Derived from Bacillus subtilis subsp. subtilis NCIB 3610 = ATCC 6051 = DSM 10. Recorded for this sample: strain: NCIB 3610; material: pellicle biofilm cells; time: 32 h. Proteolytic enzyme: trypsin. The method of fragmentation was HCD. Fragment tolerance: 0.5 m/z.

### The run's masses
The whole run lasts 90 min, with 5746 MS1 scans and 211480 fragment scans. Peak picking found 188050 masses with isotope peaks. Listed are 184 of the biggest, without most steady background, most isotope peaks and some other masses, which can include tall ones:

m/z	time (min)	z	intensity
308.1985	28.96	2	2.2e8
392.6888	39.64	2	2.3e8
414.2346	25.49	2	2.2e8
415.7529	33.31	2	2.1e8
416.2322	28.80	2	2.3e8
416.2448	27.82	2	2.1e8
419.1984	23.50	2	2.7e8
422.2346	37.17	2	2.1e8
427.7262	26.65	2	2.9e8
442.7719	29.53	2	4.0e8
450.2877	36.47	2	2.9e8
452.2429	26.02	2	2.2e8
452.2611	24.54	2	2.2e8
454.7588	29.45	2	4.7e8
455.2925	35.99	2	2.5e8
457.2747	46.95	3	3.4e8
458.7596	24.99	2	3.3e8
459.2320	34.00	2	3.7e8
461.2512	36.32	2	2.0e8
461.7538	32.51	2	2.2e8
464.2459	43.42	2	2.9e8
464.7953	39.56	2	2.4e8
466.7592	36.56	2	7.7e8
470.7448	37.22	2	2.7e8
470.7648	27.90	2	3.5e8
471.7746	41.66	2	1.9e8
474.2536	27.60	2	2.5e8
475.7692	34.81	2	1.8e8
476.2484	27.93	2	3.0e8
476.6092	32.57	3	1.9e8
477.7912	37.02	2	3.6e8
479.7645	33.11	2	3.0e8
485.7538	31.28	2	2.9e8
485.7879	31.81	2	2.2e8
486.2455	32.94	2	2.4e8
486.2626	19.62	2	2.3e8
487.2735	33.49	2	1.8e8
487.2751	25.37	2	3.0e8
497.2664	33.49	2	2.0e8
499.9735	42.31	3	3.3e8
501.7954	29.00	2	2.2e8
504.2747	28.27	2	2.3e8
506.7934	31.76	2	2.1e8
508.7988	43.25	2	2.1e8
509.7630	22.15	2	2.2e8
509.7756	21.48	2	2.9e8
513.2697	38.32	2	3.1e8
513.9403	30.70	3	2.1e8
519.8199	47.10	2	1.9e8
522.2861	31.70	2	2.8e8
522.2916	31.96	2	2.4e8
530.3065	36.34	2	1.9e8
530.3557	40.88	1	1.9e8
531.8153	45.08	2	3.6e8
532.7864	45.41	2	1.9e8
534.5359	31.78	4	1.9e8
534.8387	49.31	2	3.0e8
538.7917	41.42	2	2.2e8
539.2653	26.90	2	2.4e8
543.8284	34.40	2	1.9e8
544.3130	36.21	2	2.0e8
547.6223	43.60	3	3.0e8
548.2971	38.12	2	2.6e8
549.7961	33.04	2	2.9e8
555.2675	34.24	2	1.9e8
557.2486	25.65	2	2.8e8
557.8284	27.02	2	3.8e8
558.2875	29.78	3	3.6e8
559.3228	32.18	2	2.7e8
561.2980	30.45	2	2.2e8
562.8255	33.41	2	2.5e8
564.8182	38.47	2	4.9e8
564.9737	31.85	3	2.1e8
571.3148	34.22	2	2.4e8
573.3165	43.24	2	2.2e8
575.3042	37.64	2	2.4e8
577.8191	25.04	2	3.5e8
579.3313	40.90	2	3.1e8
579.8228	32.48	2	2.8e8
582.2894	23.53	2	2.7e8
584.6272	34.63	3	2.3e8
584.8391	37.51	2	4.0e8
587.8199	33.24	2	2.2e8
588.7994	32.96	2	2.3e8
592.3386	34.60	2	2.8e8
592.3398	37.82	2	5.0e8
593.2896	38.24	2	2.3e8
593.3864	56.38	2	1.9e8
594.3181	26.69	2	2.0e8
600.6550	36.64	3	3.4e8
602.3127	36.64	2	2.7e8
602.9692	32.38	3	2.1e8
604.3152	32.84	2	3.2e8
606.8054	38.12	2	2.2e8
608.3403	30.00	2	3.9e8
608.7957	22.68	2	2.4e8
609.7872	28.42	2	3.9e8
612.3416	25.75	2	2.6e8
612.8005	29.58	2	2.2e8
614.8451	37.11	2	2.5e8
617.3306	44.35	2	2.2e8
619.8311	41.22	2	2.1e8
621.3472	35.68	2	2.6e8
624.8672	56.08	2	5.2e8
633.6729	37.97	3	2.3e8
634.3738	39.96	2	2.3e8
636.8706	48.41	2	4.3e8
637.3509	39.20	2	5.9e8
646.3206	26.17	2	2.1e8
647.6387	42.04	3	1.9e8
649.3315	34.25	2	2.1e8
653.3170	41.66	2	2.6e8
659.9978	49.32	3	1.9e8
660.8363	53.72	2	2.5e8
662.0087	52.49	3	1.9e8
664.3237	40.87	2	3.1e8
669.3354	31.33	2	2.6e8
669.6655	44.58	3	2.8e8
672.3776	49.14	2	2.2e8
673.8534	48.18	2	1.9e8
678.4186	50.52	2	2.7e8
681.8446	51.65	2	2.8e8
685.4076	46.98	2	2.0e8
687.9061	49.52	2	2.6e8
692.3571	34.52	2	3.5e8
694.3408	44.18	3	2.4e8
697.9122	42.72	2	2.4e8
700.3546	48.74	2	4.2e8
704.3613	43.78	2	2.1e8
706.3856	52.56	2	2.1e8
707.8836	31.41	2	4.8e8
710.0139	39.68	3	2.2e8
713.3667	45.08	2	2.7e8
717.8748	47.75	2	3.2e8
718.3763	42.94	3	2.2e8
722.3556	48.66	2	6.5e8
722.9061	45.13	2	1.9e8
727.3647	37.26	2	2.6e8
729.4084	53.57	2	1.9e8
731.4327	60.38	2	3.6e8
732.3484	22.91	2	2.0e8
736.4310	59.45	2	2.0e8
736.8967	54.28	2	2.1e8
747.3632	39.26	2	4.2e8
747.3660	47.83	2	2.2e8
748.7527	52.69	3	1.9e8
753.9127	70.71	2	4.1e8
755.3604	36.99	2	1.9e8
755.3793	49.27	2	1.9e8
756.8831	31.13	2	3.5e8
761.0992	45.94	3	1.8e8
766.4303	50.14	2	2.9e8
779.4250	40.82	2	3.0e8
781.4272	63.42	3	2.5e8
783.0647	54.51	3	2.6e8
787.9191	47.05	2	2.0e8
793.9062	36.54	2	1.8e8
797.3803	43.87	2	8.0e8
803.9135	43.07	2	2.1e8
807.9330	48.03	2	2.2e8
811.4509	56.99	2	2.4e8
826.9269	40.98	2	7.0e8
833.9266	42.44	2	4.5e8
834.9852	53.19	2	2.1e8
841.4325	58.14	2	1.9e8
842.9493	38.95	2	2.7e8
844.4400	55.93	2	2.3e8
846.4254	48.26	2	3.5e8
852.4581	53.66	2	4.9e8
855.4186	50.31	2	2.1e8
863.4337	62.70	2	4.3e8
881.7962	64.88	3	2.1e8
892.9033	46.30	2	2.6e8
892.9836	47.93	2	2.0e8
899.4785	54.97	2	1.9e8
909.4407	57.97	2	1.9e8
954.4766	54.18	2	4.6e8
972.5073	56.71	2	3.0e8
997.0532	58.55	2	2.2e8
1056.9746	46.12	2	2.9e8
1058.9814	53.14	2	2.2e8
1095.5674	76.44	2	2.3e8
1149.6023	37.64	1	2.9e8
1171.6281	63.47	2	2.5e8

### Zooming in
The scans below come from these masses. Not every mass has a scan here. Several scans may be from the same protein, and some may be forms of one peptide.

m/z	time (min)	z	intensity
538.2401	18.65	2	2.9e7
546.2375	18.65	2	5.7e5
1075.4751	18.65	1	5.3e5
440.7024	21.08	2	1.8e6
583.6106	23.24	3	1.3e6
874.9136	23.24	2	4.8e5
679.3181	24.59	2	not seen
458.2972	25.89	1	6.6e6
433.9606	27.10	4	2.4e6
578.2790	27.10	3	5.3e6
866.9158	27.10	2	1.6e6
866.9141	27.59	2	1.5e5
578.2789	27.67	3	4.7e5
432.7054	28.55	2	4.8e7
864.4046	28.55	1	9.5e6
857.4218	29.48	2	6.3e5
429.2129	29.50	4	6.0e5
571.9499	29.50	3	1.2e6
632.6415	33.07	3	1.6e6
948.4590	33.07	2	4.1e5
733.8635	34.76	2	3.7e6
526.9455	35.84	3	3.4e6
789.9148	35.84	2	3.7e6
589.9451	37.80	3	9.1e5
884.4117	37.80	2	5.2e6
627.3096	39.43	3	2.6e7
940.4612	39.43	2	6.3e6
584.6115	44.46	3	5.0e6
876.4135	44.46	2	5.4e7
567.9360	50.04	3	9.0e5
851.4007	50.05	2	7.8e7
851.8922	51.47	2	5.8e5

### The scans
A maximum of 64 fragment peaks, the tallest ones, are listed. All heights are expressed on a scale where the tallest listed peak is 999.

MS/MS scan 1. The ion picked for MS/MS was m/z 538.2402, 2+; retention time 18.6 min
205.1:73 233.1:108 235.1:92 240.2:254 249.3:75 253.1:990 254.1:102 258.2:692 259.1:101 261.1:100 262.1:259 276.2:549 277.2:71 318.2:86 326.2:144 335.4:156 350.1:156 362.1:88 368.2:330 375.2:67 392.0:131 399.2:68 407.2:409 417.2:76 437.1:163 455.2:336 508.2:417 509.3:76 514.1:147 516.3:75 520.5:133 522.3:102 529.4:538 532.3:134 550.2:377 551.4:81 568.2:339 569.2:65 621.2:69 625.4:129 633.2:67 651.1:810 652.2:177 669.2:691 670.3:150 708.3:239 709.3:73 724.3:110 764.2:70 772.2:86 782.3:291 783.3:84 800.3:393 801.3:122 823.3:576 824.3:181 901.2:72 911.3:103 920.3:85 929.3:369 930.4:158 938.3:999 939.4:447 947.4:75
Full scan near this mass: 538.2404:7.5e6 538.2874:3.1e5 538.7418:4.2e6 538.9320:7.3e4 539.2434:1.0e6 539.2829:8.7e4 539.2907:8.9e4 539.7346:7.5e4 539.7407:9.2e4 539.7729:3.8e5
Suggested sequence: HDDSITMEK (almost certain)
Peak labels:
235.1 b2-H2O
253.1 b2
276.2 y2
350.1 b3-H2O
368.2 b3
407.2 y3
437.1 b4-H2O
455.2 b4
508.2 y4
509.3 y4+i
529.4 parent-H2O^2
550.2 b5-H2O
568.2 b5
569.2 b5+i
621.2 y5
669.2 b6
670.3 b6+i
708.3 y6
709.3 y6+i
782.3 b7-H2O
783.3 b7-H2O+i
800.3 b7
801.3 b7+i
823.3 y7
824.3 y7+i
911.3 b8-H2O
920.3 y8-H2O
929.3 b8
930.4 b8+i
938.3 y8
939.4 y8+i

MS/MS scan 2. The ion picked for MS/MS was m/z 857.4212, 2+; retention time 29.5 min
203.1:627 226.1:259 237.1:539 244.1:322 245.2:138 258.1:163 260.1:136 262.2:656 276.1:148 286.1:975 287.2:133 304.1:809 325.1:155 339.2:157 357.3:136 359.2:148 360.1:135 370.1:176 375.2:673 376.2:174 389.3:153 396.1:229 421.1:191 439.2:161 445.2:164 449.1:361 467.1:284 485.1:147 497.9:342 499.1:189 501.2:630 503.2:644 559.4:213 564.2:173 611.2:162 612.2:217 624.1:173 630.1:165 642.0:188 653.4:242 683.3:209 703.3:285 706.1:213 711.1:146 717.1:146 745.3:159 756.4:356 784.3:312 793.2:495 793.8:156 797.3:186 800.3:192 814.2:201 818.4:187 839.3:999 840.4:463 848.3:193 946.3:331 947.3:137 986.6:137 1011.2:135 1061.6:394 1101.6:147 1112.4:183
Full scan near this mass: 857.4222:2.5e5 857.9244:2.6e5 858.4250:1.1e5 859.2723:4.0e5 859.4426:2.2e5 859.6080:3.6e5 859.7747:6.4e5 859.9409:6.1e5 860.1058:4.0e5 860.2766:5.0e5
Suggested sequence: SDTYWDKDTVKLDK (almost certain)
Peak labels:
203.1 b2
262.2 y2
276.1 a3
286.1 b3-H2O
304.1 b3
357.3 y3-H2O
375.2 y3
376.2 y3+i
439.2 a4
449.1 b4-H2O or b7^2
467.1 b4
503.2 y4
653.4 b5
703.3 y6
706.1 y11^2
756.4 y12^2
784.3 b13^2
814.2 y13^2
818.4 y7
848.3 parent-H2O^2
946.3 y8
947.3 y8+i
1061.6 y9
1112.4 b9

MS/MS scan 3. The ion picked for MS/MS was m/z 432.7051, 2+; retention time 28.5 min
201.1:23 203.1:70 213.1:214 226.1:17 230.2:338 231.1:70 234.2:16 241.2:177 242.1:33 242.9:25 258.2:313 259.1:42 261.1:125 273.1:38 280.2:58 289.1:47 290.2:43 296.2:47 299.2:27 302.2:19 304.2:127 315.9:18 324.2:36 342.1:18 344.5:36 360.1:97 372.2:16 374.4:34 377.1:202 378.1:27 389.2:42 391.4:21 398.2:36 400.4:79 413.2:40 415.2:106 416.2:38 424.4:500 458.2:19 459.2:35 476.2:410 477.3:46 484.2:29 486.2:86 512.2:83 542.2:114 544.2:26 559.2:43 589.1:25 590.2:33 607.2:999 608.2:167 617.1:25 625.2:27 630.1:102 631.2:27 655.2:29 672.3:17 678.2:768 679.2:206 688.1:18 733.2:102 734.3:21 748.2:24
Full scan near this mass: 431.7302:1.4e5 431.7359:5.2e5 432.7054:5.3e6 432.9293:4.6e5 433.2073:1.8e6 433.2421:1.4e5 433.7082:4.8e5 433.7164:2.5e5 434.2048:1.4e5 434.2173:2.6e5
Suggested sequence: WAMVSDR (almost certain)
Peak labels:
230.2 a2
258.2 b2
273.1 y2-NH3
304.2 y5^2
360.1 y3-NH3
377.1 y3
378.1 y3+i
389.2 b3
459.2 y4-NH3
476.2 y4
477.3 y4+i
589.1 y5-H2O
590.2 y5-NH3
607.2 y5
608.2 y5+i
678.2 y6
679.2 y6+i

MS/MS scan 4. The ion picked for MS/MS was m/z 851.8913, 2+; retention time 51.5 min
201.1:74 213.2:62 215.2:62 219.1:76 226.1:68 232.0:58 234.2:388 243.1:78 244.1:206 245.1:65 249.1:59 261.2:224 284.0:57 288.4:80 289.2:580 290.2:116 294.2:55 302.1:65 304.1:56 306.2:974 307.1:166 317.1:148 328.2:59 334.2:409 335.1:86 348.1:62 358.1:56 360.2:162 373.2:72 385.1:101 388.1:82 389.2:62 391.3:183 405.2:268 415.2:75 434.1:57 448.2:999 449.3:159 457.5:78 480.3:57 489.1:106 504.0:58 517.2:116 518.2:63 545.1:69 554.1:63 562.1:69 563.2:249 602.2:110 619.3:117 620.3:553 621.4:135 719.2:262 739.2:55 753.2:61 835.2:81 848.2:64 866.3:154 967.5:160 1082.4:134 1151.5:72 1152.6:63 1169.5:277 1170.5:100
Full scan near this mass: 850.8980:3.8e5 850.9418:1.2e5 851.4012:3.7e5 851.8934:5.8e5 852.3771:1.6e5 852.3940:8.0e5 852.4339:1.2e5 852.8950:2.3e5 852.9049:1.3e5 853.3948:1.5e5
Suggested sequence: WFAESDTFVGN[Deamidated]GPFK (highly likely)
Peak labels:
294.2 y2
306.2 a2
334.2 b2
360.2 y7^2
373.2 y3-H2O
391.3 y3
405.2 b3
448.2 y4
449.3 y4+i
563.2 y5
602.2 y6-H2O
620.3 y6
719.2 y7
866.3 y8
967.5 y9
1082.4 y10
1151.5 y11-H2O
1169.5 y11
1170.5 y11+i

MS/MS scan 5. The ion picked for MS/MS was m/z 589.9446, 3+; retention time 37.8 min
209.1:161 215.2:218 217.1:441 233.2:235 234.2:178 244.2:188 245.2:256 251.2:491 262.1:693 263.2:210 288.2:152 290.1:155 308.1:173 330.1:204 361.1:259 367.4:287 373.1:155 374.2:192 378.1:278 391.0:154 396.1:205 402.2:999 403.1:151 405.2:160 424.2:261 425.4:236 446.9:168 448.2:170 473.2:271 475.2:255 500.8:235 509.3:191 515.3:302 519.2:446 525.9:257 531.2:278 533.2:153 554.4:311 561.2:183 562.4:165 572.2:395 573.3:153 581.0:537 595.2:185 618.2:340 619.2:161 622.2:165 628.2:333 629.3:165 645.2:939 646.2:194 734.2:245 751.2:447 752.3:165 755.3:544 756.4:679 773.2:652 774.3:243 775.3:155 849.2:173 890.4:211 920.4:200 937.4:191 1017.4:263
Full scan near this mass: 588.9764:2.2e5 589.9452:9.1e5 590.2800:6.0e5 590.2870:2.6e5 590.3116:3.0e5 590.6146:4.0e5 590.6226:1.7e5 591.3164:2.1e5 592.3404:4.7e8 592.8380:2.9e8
Suggested sequence: FNVNM[Oxidation]EPFQNENIR (almost certain)
Peak labels:
262.1 b2
288.2 y2
361.1 b3
402.2 y3
403.1 y3+i
475.2 b4
509.3 y8^2
531.2 y4
562.4 b9^2
622.2 b5
628.2 y5-NH3
629.3 y5-NH3+i
645.2 y5
646.2 y5+i
734.2 b6-NH3
751.2 b6
752.3 b6+i
755.3 y6-H2O
773.2 y6
774.3 y6+i
920.4 y7
1017.4 y8

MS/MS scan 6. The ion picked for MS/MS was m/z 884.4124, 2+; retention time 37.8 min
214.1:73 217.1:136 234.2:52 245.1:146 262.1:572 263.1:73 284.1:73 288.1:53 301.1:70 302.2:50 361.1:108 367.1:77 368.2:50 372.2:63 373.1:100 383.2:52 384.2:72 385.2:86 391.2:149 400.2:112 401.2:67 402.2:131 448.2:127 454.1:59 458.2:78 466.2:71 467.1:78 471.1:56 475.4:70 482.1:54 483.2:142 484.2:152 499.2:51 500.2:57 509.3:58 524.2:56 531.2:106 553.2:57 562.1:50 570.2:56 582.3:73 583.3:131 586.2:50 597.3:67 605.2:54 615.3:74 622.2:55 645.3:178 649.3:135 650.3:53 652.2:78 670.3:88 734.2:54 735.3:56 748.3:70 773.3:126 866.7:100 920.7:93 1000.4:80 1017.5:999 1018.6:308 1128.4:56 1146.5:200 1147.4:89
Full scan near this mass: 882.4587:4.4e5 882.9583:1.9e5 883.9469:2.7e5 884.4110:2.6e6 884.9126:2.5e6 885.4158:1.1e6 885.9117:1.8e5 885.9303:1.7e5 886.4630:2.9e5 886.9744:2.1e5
Same neutral mass as scan 5, at another charge and at about the same time. The peaks in common include scan 5's b5, y2, y3, y4, y5, y6, y8 and y8^2.
Suggested sequence: FNVNM[Oxidation]EPFQNENIR (almost certain)
Peak labels:
234.2 a2
245.1 b2-NH3
262.1 b2
288.1 y2
361.1 b3
384.2 y3-H2O
385.2 y3-NH3
402.2 y3
458.2 b4-NH3
509.3 y8^2
531.2 y4
605.2 b5-NH3
622.2 b5
645.3 y5
734.2 b6-NH3
773.3 y6
1000.4 y8-NH3
1017.5 y8
1018.6 y8+i
1128.4 y9-H2O
1146.5 y9
1147.4 y9+i

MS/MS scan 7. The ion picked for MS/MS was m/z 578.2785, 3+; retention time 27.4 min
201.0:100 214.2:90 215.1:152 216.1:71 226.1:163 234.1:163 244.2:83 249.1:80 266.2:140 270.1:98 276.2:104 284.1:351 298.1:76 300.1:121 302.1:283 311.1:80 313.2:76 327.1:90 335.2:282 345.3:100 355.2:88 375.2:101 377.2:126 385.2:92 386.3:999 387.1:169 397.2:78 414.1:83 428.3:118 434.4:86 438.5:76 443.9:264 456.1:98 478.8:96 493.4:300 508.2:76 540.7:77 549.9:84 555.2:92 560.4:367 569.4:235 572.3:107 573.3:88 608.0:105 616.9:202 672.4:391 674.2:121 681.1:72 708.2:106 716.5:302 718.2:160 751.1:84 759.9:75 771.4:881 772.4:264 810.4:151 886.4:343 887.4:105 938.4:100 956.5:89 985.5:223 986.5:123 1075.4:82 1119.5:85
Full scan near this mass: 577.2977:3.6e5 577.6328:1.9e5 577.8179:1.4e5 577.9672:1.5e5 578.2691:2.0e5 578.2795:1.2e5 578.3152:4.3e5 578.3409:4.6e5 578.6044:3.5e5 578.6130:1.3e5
Relative to scan 1, the neutral mass is about 657.35 Da heavier. Recurring here: that scan's y2, y4, y6 and y8.
Suggested sequence: LTEWKHDDSITMEK (highly likely)
Peak labels:
215.1 b2
276.2 y2
456.1 b7^2
508.2 y4
540.7 y13^3
572.3 parent-H2O^3
708.2 y6
759.9 y12^2
810.4 y13^2
938.4 y8
1075.4 y9

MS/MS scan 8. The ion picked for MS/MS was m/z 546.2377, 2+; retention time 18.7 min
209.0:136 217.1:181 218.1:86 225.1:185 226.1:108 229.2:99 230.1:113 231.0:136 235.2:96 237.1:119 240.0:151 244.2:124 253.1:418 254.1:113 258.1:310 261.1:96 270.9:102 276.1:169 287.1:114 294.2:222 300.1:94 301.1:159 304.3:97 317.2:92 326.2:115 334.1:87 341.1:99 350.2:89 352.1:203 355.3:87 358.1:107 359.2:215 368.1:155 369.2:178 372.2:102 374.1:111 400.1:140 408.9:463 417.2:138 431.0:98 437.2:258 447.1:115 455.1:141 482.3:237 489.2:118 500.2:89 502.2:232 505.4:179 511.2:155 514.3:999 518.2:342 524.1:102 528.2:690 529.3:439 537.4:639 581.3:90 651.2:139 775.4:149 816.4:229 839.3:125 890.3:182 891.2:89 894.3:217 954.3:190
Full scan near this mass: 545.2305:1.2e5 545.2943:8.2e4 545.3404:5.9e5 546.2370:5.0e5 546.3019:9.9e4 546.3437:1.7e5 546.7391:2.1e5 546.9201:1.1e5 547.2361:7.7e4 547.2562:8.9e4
Relative to scan 1, the neutral mass is about 16.00 Da heavier. Shared peaks include that scan's b2, b3, b4 and y2. Shifted by that mass: scan 1's b7 to 816.4, y4 to 524.1, y7 to 839.3, y8 to 954.3.
Suggested sequence: HDDSITM[Oxidation]EK (almost certain)
Peak labels:
225.1 a2
235.2 b2-H2O
253.1 b2
258.1 y2-H2O
276.1 y2
350.2 b3-H2O
368.1 b3
408.9 b7^2
437.2 b4-H2O
455.1 b4
524.1 y4
537.4 parent-H2O^2
651.2 b6-H2O
816.4 b7
839.3 y7
954.3 y8

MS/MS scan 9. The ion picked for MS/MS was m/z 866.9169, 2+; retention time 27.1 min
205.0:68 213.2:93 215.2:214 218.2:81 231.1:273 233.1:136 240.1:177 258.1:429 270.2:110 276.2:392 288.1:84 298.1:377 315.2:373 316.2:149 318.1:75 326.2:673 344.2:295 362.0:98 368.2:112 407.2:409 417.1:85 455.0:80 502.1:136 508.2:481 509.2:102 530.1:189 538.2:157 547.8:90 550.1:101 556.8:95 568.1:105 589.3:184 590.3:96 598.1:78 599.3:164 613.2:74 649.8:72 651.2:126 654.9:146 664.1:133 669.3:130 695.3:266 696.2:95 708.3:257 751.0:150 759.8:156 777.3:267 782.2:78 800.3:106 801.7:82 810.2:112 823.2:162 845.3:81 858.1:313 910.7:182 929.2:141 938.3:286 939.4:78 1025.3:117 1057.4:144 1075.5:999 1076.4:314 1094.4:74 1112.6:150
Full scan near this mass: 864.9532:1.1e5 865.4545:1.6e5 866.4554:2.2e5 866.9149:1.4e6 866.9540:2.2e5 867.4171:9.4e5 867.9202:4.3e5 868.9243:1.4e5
Same neutral mass as scan 7, in a different charge state and at about the same time. Shared peaks include that scan's b2, y2, y4, y6, y8, y9 and y12^2.
Suggested sequence: LTEWKHDDSITMEK (almost certain)
Peak labels:
215.2 b2
258.1 y2-H2O
276.2 y2
326.2 b3-H2O
344.2 b3
407.2 y3
508.2 y4
509.2 y4+i
530.1 b4
538.2 y9^2
613.2 b10^2
695.3 y11^2
708.3 y6
759.8 y12^2
777.3 b6-H2O
823.2 y7
858.1 parent-H2O^2
938.3 y8
939.4 y8+i
1075.5 y9
1076.4 y9+i
1094.4 b9-H2O
1112.6 b9

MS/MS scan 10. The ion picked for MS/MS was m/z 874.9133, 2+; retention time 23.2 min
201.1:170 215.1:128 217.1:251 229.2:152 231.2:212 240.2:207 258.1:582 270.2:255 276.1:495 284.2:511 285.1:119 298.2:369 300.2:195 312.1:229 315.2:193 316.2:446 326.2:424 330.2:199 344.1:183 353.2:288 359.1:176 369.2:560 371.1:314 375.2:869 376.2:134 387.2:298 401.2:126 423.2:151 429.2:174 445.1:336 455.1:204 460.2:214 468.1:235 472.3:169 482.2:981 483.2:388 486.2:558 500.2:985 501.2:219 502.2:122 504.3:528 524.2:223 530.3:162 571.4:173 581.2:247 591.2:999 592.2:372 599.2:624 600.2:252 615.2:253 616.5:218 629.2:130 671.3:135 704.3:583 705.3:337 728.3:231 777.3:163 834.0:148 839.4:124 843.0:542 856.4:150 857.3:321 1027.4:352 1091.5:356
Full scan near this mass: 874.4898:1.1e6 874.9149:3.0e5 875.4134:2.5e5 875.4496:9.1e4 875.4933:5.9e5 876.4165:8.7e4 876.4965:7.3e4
Compared with scan 9, the neutral mass is about 15.99 Da heavier. Recurring here: that scan's b2, b3, b4 and y2. Shifted by that mass: that scan's y3 to 423.2, y4 to 524.2, y7 to 839.4, y9 to 1091.5.
Suggested sequence: LTEWKHDDSITM[Oxidation]EK (almost certain)
Peak labels:
215.1 b2
276.1 y2
316.2 a3
326.2 b3-H2O
344.1 b3
423.2 y3
524.2 y4
530.3 b4
777.3 b6-H2O
839.4 y7
1091.5 y9

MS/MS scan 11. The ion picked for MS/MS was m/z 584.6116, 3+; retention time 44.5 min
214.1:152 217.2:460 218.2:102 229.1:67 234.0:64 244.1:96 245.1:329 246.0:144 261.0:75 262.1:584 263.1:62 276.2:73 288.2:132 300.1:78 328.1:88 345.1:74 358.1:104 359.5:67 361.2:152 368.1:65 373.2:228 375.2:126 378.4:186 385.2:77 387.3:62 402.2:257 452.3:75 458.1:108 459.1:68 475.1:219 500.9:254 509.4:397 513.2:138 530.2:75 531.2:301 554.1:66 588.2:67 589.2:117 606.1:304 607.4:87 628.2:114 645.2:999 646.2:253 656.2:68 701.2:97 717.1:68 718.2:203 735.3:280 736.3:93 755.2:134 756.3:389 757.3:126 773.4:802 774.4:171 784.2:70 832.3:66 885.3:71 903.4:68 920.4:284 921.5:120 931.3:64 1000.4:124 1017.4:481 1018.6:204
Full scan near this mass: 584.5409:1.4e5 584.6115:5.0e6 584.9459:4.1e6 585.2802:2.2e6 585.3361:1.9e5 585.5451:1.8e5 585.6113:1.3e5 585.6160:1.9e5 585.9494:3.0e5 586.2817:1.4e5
Compared with scan 6, the neutral mass is about 16.00 Da lighter. Shared peaks include scan 6's b3, y2, y3, y4, y5, y6, y8 and y8^2. Moved by the same mass: scan 6's b5 to 606.1.
Suggested sequence: FNVNMEPFQNENIR (almost certain)
Peak labels:
234.0 a2
244.1 b2-H2O
262.1 b2
288.2 y2
361.2 b3
385.2 y3-NH3
387.3 y6^2
402.2 y3
458.1 b4-NH3
475.1 b4
509.4 y8^2
513.2 y4-H2O
531.2 y4
588.2 b5-H2O
589.2 b5-NH3
606.1 b5
645.2 y5
646.2 y5+i
718.2 b6-NH3
735.3 b6
736.3 b6+i
756.3 y6-NH3
757.3 y6-NH3+i
773.4 y6
774.4 y6+i
832.3 b7
903.4 y7-NH3
920.4 y7
921.5 y7+i
1000.4 y8-NH3
1017.4 y8
1018.6 y8+i

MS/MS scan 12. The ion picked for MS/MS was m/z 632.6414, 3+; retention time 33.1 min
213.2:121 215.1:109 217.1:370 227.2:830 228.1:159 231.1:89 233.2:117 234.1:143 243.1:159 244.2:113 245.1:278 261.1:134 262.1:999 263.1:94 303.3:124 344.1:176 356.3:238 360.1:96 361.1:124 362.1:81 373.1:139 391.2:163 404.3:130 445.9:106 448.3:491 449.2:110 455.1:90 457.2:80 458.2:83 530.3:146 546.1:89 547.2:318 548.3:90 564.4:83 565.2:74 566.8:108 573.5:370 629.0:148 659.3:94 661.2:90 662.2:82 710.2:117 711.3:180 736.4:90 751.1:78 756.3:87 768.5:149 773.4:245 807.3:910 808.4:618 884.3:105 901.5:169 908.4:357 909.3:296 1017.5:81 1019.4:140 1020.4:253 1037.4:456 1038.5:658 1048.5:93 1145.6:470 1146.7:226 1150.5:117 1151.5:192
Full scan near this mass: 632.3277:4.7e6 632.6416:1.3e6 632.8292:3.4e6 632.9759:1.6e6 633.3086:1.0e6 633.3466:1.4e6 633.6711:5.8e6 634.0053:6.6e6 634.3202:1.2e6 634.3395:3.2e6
Relative to scan 5, the neutral mass is about 128.09 Da heavier. The peaks in common include that scan's b2, b3 and b6. Moved by the same mass: that scan's y3 to 530.3 (y4 here), y4 to 659.3 (y5 here), y5 to 773.4 (y6 here), y6 to 901.5 (y7 here), y7 to 1048.5 (y8 here).
Suggested sequence: FNVNM[Oxidation]EPFQNENIRK (almost certain)
Peak labels:
234.1 a2
245.1 b2-NH3
262.1 b2
303.3 y2
344.1 b3-NH3
361.1 b3
457.2 b4-H2O
458.2 b4-NH3
530.3 y4
573.5 y9^2
659.3 y5
711.3 y11^2
751.1 b6
756.3 y6-NH3
768.5 y12^2
773.4 y6
901.5 y7
1048.5 y8
1145.6 y9
1146.7 y9+i

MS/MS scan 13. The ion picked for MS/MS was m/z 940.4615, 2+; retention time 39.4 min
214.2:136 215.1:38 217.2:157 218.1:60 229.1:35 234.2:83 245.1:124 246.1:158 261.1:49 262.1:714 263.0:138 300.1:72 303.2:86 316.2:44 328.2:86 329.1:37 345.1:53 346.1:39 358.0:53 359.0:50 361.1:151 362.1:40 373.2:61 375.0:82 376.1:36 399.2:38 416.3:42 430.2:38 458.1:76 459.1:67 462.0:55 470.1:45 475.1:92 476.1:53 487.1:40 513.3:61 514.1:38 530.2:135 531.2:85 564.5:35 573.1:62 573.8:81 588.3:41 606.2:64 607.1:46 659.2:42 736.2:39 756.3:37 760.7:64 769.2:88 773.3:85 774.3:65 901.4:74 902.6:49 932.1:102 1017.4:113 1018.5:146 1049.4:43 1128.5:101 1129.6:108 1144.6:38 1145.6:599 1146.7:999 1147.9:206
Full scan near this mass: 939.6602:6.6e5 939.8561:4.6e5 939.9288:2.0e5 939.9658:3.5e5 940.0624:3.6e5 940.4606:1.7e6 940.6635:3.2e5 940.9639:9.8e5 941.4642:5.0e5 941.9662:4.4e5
Compared with scan 12, this peptide measures about 15.99 Da lighter. Recurring here: scan 12's b3, y2, y4, y5, y6, y7, y9 and y9^2.
Suggested sequence: FNVNMEPFQNENIRK (almost certain)
Peak labels:
234.2 a2
245.1 b2-NH3
262.1 b2
303.2 y2
361.1 b3
362.1 b3+i
399.2 y3-NH3
416.3 y3
458.1 b4-NH3
475.1 b4
513.3 y4-NH3
530.2 y4
573.8 y9^2
588.3 b5-H2O
606.2 b5
659.2 y5
756.3 y6-NH3
773.3 y6
901.4 y7
1128.5 y9-NH3
1145.6 y9

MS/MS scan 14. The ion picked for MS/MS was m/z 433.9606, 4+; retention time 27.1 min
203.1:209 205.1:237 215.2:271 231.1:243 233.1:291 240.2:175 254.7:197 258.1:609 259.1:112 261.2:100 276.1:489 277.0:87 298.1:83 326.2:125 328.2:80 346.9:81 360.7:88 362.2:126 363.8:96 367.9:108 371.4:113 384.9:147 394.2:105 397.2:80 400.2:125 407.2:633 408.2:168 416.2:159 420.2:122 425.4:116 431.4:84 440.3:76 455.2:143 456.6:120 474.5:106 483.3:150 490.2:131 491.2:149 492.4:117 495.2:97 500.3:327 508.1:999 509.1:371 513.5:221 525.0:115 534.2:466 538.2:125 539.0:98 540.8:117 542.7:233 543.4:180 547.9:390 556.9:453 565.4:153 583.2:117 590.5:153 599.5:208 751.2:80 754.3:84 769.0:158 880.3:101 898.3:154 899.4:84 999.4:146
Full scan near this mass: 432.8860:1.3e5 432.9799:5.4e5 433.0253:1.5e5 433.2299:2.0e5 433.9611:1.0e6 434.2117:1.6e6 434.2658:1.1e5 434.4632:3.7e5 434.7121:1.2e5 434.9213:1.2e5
The same neutral mass as scan 7, in a different charge state and at about the same time. Shared peaks include scan 7's b2, y2 and y4.
Suggested sequence: LTEWKHDDSITMEK (almost certain)
Peak labels:
215.2 b2
254.7 y4^2
258.1 y2-H2O
276.1 y2
326.2 b3-H2O
407.2 y3
408.2 y3+i
490.2 y4-H2O
491.2 y4-NH3
508.1 y4
509.1 y4+i
513.5 b8^2
538.2 y9^2
547.9 b9-H2O^2
556.9 b9^2

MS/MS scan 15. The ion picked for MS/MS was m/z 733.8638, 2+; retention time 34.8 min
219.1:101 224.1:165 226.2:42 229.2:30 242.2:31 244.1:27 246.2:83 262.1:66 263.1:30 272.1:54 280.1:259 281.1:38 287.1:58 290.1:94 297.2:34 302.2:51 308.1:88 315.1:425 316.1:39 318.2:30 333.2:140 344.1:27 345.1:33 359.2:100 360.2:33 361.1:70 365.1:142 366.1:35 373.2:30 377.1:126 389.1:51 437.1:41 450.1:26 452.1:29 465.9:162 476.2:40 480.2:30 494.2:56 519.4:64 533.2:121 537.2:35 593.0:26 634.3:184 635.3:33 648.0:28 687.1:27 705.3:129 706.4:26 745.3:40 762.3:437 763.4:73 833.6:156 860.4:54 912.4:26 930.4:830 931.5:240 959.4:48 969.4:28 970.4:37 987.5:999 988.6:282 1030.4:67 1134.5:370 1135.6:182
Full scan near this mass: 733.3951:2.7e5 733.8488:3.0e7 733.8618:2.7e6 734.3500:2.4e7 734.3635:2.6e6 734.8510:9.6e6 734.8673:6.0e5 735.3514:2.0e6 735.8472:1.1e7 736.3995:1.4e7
Suggested sequence: AFAM[Oxidation]AVDQEEIVK (highly likely)
Peak labels:
219.1 b2
229.2 y2-NH3
246.2 y2
262.1 a3
272.1 b3-H2O
290.1 b3
359.2 y3
360.2 y3+i
373.2 y6^2
437.1 b4
745.3 y6
860.4 y7
959.4 y8
1030.4 y9

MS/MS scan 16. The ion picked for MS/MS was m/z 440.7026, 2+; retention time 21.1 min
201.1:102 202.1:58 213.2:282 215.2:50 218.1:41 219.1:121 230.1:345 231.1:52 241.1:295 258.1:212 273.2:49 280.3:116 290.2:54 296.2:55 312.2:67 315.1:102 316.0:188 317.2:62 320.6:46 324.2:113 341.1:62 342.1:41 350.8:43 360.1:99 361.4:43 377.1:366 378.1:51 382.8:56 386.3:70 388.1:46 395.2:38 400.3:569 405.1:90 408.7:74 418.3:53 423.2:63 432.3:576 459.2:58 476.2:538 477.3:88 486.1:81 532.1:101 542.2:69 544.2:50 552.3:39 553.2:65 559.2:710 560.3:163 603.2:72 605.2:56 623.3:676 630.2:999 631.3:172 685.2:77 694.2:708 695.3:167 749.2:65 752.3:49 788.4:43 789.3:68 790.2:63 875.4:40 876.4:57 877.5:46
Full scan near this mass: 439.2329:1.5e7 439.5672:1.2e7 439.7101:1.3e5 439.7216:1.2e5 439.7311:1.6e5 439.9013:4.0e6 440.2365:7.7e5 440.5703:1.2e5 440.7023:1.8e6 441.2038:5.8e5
Compared with scan 3, the neutral mass is about 16.00 Da heavier. Recurring here: that scan's b2 and y4. Shifted by that mass: scan 3's b3 to 405.1, y5 to 623.3, y6 to 694.2.
Suggested sequence: WAM[Oxidation]VSDR (almost certain)
Peak labels:
230.1 a2
258.1 b2
273.2 y2-NH3
290.2 y2
360.1 y3-NH3
377.1 y3 or a3
405.1 b3
459.2 y4-NH3
476.2 y4
477.3 y4+i
486.1 b4-H2O
605.2 y5-H2O
623.3 y5
694.2 y6
695.3 y6+i

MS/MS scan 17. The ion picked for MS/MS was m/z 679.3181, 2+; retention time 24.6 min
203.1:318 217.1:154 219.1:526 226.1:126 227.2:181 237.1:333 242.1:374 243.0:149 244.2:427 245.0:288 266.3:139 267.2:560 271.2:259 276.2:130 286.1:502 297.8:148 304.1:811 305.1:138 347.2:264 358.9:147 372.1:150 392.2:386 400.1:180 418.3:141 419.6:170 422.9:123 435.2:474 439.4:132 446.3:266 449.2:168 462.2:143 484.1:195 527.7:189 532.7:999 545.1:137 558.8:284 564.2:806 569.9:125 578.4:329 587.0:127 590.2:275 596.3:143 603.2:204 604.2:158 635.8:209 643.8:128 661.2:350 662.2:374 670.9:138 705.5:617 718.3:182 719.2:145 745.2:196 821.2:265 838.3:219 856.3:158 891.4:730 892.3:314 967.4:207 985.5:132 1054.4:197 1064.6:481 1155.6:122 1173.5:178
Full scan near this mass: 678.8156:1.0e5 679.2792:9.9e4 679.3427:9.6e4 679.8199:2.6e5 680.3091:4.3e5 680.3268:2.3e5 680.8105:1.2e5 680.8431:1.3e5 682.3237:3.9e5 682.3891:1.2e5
Relative to scan 2, this peptide measures about 356.21 Da lighter. Shared peaks include that scan's b2 and b3. Moved by the same mass, divided by the ion's charge: that scan's y6 to 347.2 (y3 here), y7 to 462.2 (y4 here), y8 to 590.2 (y5 here), y9 to 705.5 (y6 here), y12^2 to 578.4 (y9^2 here).
Suggested sequence: SDTYWDKDTVK (almost certain)
Peak labels:
203.1 b2
276.2 a3
286.1 b3-H2O
304.1 b3
347.2 y3
446.3 y7^2
449.2 b4-H2O
462.2 y4
578.4 y9^2
590.2 y5
635.8 y10^2
705.5 y6
891.4 y7
892.3 y7+i
1054.4 y8
1155.6 y9

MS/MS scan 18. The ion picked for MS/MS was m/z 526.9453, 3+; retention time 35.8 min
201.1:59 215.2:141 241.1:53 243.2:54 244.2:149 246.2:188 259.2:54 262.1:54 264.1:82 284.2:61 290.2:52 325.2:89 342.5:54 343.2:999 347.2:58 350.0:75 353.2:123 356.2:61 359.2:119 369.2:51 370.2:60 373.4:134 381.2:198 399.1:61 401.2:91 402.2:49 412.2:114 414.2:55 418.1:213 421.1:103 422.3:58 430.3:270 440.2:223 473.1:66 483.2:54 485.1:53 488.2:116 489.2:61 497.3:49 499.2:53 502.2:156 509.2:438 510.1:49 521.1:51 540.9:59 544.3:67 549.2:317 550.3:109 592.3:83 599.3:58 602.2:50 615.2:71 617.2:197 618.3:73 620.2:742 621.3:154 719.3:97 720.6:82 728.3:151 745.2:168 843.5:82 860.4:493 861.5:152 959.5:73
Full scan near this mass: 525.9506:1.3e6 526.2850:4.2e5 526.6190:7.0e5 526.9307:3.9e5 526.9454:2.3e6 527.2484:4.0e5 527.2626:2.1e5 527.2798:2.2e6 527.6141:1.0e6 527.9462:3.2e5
Relative to scan 15, the neutral mass is about 112.10 Da heavier. Recurring here: that scan's y2, y3, y6, y6^2, y7 and y8. Shifted by that mass: scan 15's b4 to 549.2 (b5 here).
Suggested sequence: KAFAMAVDQEEIVK (almost certain)
Peak labels:
246.2 y2
347.2 b3
359.2 y3
373.4 y6^2
401.2 b4-NH3
418.1 b4
488.2 y4
549.2 b5
550.3 b5+i
592.3 a6
599.3 y5-H2O
617.2 y5
618.3 y5+i
620.2 b6
621.3 b6+i
719.3 b7
728.3 y6-NH3
745.2 y6
860.4 y7
861.5 y7+i
959.5 y8

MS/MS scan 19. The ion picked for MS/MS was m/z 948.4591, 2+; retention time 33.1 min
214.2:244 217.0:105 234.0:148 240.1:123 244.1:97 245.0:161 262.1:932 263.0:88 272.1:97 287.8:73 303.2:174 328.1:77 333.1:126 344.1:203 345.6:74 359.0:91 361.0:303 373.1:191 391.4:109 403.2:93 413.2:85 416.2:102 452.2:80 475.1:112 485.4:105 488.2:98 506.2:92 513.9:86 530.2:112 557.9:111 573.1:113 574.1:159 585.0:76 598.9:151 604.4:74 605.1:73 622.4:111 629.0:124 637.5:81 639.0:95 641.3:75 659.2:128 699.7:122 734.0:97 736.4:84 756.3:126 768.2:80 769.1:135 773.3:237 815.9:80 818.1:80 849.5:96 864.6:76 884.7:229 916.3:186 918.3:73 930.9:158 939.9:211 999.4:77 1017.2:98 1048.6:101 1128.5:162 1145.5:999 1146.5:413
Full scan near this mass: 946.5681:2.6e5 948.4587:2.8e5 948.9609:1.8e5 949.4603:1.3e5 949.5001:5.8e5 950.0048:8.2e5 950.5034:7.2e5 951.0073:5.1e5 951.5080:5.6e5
Same neutral mass as scan 12, at another charge and at about the same time. Shared peaks include that scan's b2, b3, y2, y4, y5, y6, y8 and y9.
Suggested sequence: FNVNM[Oxidation]EPFQNENIRK (almost certain)
Peak labels:
234.0 a2
244.1 b2-H2O
245.0 b2-NH3
262.1 b2
303.2 y2
333.1 a3
344.1 b3-NH3
361.0 b3
416.2 y3
475.1 b4
530.2 y4
605.1 b5-NH3
641.3 y5-H2O
659.2 y5
756.3 y6-NH3
773.3 y6
818.1 y13^2
1048.6 y8
1128.5 y9-NH3
1145.5 y9
1146.5 y9+i

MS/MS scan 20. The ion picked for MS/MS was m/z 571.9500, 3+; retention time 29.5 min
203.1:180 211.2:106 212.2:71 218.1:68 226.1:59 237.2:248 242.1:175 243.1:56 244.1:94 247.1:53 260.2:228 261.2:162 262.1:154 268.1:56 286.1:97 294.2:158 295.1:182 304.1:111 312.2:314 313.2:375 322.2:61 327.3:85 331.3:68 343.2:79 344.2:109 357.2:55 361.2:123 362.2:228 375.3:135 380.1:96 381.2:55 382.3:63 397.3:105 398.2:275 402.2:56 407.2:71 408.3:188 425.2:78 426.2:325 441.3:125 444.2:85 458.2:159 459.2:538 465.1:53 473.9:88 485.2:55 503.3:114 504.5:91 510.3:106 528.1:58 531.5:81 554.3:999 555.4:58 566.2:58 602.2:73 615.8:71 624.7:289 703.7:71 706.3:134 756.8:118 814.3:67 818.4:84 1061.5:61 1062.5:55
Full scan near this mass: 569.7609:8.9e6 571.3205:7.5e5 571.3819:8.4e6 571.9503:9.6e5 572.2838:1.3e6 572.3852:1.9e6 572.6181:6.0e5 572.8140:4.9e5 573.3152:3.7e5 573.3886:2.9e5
Same neutral mass as scan 2, at another charge and at about the same time. The peaks in common include that scan's b3, y2, y3, y4, y7, y9, y11^2 and y12^2.
Suggested sequence: SDTYWDKDTVKLDK (almost certain)
Peak labels:
203.1 b2
244.1 y2-H2O
262.1 y2
286.1 b3-H2O
304.1 b3
327.3 b5^2
357.2 y3-H2O
375.3 y3
473.9 y8^2
503.3 y4
531.5 y9^2
624.7 y10^2
706.3 y11^2
756.8 y12^2
818.4 y7
1061.5 y9

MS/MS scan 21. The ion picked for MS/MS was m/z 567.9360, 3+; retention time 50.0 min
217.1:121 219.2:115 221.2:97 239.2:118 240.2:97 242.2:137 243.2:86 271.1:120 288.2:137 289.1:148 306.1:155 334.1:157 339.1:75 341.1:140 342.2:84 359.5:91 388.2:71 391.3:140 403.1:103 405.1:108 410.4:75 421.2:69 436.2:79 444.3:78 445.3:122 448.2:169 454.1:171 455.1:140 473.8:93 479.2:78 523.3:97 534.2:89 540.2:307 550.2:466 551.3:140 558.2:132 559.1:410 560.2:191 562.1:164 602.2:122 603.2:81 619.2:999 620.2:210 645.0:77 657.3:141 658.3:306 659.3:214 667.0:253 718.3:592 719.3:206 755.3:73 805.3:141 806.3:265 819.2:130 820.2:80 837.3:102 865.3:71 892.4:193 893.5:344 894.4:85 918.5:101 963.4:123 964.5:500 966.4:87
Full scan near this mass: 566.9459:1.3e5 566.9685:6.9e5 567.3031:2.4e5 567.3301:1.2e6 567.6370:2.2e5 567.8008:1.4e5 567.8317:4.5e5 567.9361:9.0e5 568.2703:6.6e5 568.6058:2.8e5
Relative to scan 4, the neutral mass is about 0.98 Da lighter. The peaks in common include scan 4's b2, b3, y3 and y4.
Suggested sequence: WFAESDTFVGNGPFK (almost certain)
Peak labels:
306.1 a2
334.1 b2
391.3 y3
405.1 b3
410.4 b7-H2O^2
448.2 y4
534.2 b4
602.2 y6-NH3
619.2 y6
620.2 y6+i
718.3 y7
719.3 y7+i
819.2 b7-H2O
820.2 b7-H2O+i
837.3 b7
865.3 y8
966.4 y9 or b8-H2O

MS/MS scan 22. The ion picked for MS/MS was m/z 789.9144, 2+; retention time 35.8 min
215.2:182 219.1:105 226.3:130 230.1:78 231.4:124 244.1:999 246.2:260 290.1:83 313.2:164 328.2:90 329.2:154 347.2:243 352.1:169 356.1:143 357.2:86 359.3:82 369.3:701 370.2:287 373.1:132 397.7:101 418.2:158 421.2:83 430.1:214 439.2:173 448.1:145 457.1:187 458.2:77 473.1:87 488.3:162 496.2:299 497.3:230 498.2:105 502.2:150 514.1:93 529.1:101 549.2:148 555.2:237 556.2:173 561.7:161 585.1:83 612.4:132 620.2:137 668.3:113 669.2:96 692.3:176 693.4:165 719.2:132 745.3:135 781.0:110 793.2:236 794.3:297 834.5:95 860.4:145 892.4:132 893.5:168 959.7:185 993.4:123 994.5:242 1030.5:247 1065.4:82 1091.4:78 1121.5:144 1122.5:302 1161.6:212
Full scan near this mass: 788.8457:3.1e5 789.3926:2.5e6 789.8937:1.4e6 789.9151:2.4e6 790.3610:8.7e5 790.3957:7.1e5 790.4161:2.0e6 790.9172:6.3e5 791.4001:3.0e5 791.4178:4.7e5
Same neutral mass as scan 18, at another charge and at about the same time. Recurring here: scan 18's b4, b5, b6, y2, y3, y4, y6 and y7.
Suggested sequence: KAFAMAVDQEEIVK (almost certain)
Peak labels:
246.2 y2
329.2 b3-H2O
347.2 b3
359.3 y3
418.2 b4
488.3 y4
549.2 b5
620.2 b6
745.3 y6
781.0 parent-H2O^2
834.5 b8
860.4 y7
1030.5 y9
1091.4 b10
1161.6 y10

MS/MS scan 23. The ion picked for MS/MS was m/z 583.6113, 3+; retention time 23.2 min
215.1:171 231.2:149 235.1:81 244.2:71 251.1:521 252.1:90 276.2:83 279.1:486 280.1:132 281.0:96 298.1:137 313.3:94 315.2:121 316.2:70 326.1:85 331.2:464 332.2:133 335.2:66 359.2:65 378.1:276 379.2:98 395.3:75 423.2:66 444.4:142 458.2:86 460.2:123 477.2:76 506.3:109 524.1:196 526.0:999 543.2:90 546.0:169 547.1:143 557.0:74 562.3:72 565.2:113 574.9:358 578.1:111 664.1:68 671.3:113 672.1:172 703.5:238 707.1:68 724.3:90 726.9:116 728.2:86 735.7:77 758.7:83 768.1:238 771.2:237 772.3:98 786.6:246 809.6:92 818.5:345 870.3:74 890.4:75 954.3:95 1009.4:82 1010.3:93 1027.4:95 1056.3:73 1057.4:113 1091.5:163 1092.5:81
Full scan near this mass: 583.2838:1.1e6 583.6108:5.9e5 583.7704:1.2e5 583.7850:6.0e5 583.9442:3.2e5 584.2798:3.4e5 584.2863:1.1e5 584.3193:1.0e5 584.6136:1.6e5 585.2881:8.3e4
The same neutral mass as scan 10, at another charge and at about the same time. Shared peaks include that scan's b2, y2, y3, y4 and y9.
Suggested sequence: LTEWKHDDSITM[Oxidation]EK (almost certain)
Peak labels:
215.1 b2
276.2 y2
326.1 b3-H2O
423.2 y3
506.3 y4-H2O or y12-H2O^3
524.1 y4
546.0 y13^3 or y9^2
557.0 b9^2
664.1 b11^2
703.5 y11^2
724.3 y6
768.1 y12^2
818.5 y13^2
954.3 y8
1091.5 y9
1092.5 y9+i

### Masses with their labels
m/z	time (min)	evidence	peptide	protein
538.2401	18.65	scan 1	HDDSITMEK	dppE
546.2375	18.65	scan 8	HDDSITM[Oxidation]EK	dppE
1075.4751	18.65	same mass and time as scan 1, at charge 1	HDDSITMEK	dppE
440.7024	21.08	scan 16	WAM[Oxidation]VSDR	dppE
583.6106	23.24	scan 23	LTEWKHDDSITM[Oxidation]EK	dppE
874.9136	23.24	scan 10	LTEWKHDDSITM[Oxidation]EK	dppE
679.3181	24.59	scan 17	SDTYWDKDTVK	dppE
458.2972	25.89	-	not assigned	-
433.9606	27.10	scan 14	LTEWKHDDSITMEK	dppE
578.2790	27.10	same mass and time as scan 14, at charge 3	LTEWKHDDSITMEK	dppE
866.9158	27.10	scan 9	LTEWKHDDSITMEK	dppE
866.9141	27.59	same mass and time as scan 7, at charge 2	LTEWKHDDSITMEK	dppE
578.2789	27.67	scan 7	LTEWKHDDSITMEK	dppE
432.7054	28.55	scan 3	WAMVSDR	dppE
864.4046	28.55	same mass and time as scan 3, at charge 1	WAMVSDR	dppE
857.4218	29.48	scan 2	SDTYWDKDTVKLDK	dppE
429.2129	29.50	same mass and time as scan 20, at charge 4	SDTYWDKDTVKLDK	dppE
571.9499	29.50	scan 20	SDTYWDKDTVKLDK	dppE
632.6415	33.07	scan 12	FNVNM[Oxidation]EPFQNENIRK	dppE
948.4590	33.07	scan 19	FNVNM[Oxidation]EPFQNENIRK	dppE
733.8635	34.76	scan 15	AFAM[Oxidation]AVDQEEIVK	dppE
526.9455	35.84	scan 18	KAFAMAVDQEEIVK	dppE
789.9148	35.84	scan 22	KAFAMAVDQEEIVK	dppE
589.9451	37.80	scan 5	FNVNM[Oxidation]EPFQNENIR	dppE
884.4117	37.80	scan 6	FNVNM[Oxidation]EPFQNENIR	dppE
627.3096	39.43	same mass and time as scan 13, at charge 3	FNVNMEPFQNENIRK	dppE
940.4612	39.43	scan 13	FNVNMEPFQNENIRK	dppE
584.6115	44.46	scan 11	FNVNMEPFQNENIR	dppE
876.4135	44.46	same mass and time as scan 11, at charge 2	FNVNMEPFQNENIR	dppE
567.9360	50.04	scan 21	WFAESDTFVGNGPFK	dppE
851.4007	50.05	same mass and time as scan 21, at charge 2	WFAESDTFVGNGPFK	dppE
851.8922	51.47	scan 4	WFAESDTFVGN[Deamidated]GPFK	dppE

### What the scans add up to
- Scans 1, 2, 3, 4, 5, 6, 7, 8, 9, 10, 11, 12, 13, 14, 15, 16, 17, 18, 19, 20, 21, 22 and 23: 10 peptides of Dipeptide-binding protein DppE (dppE, P26906). These scans cover residues 208-250, 253-259 and 303-330 of its 543 residues.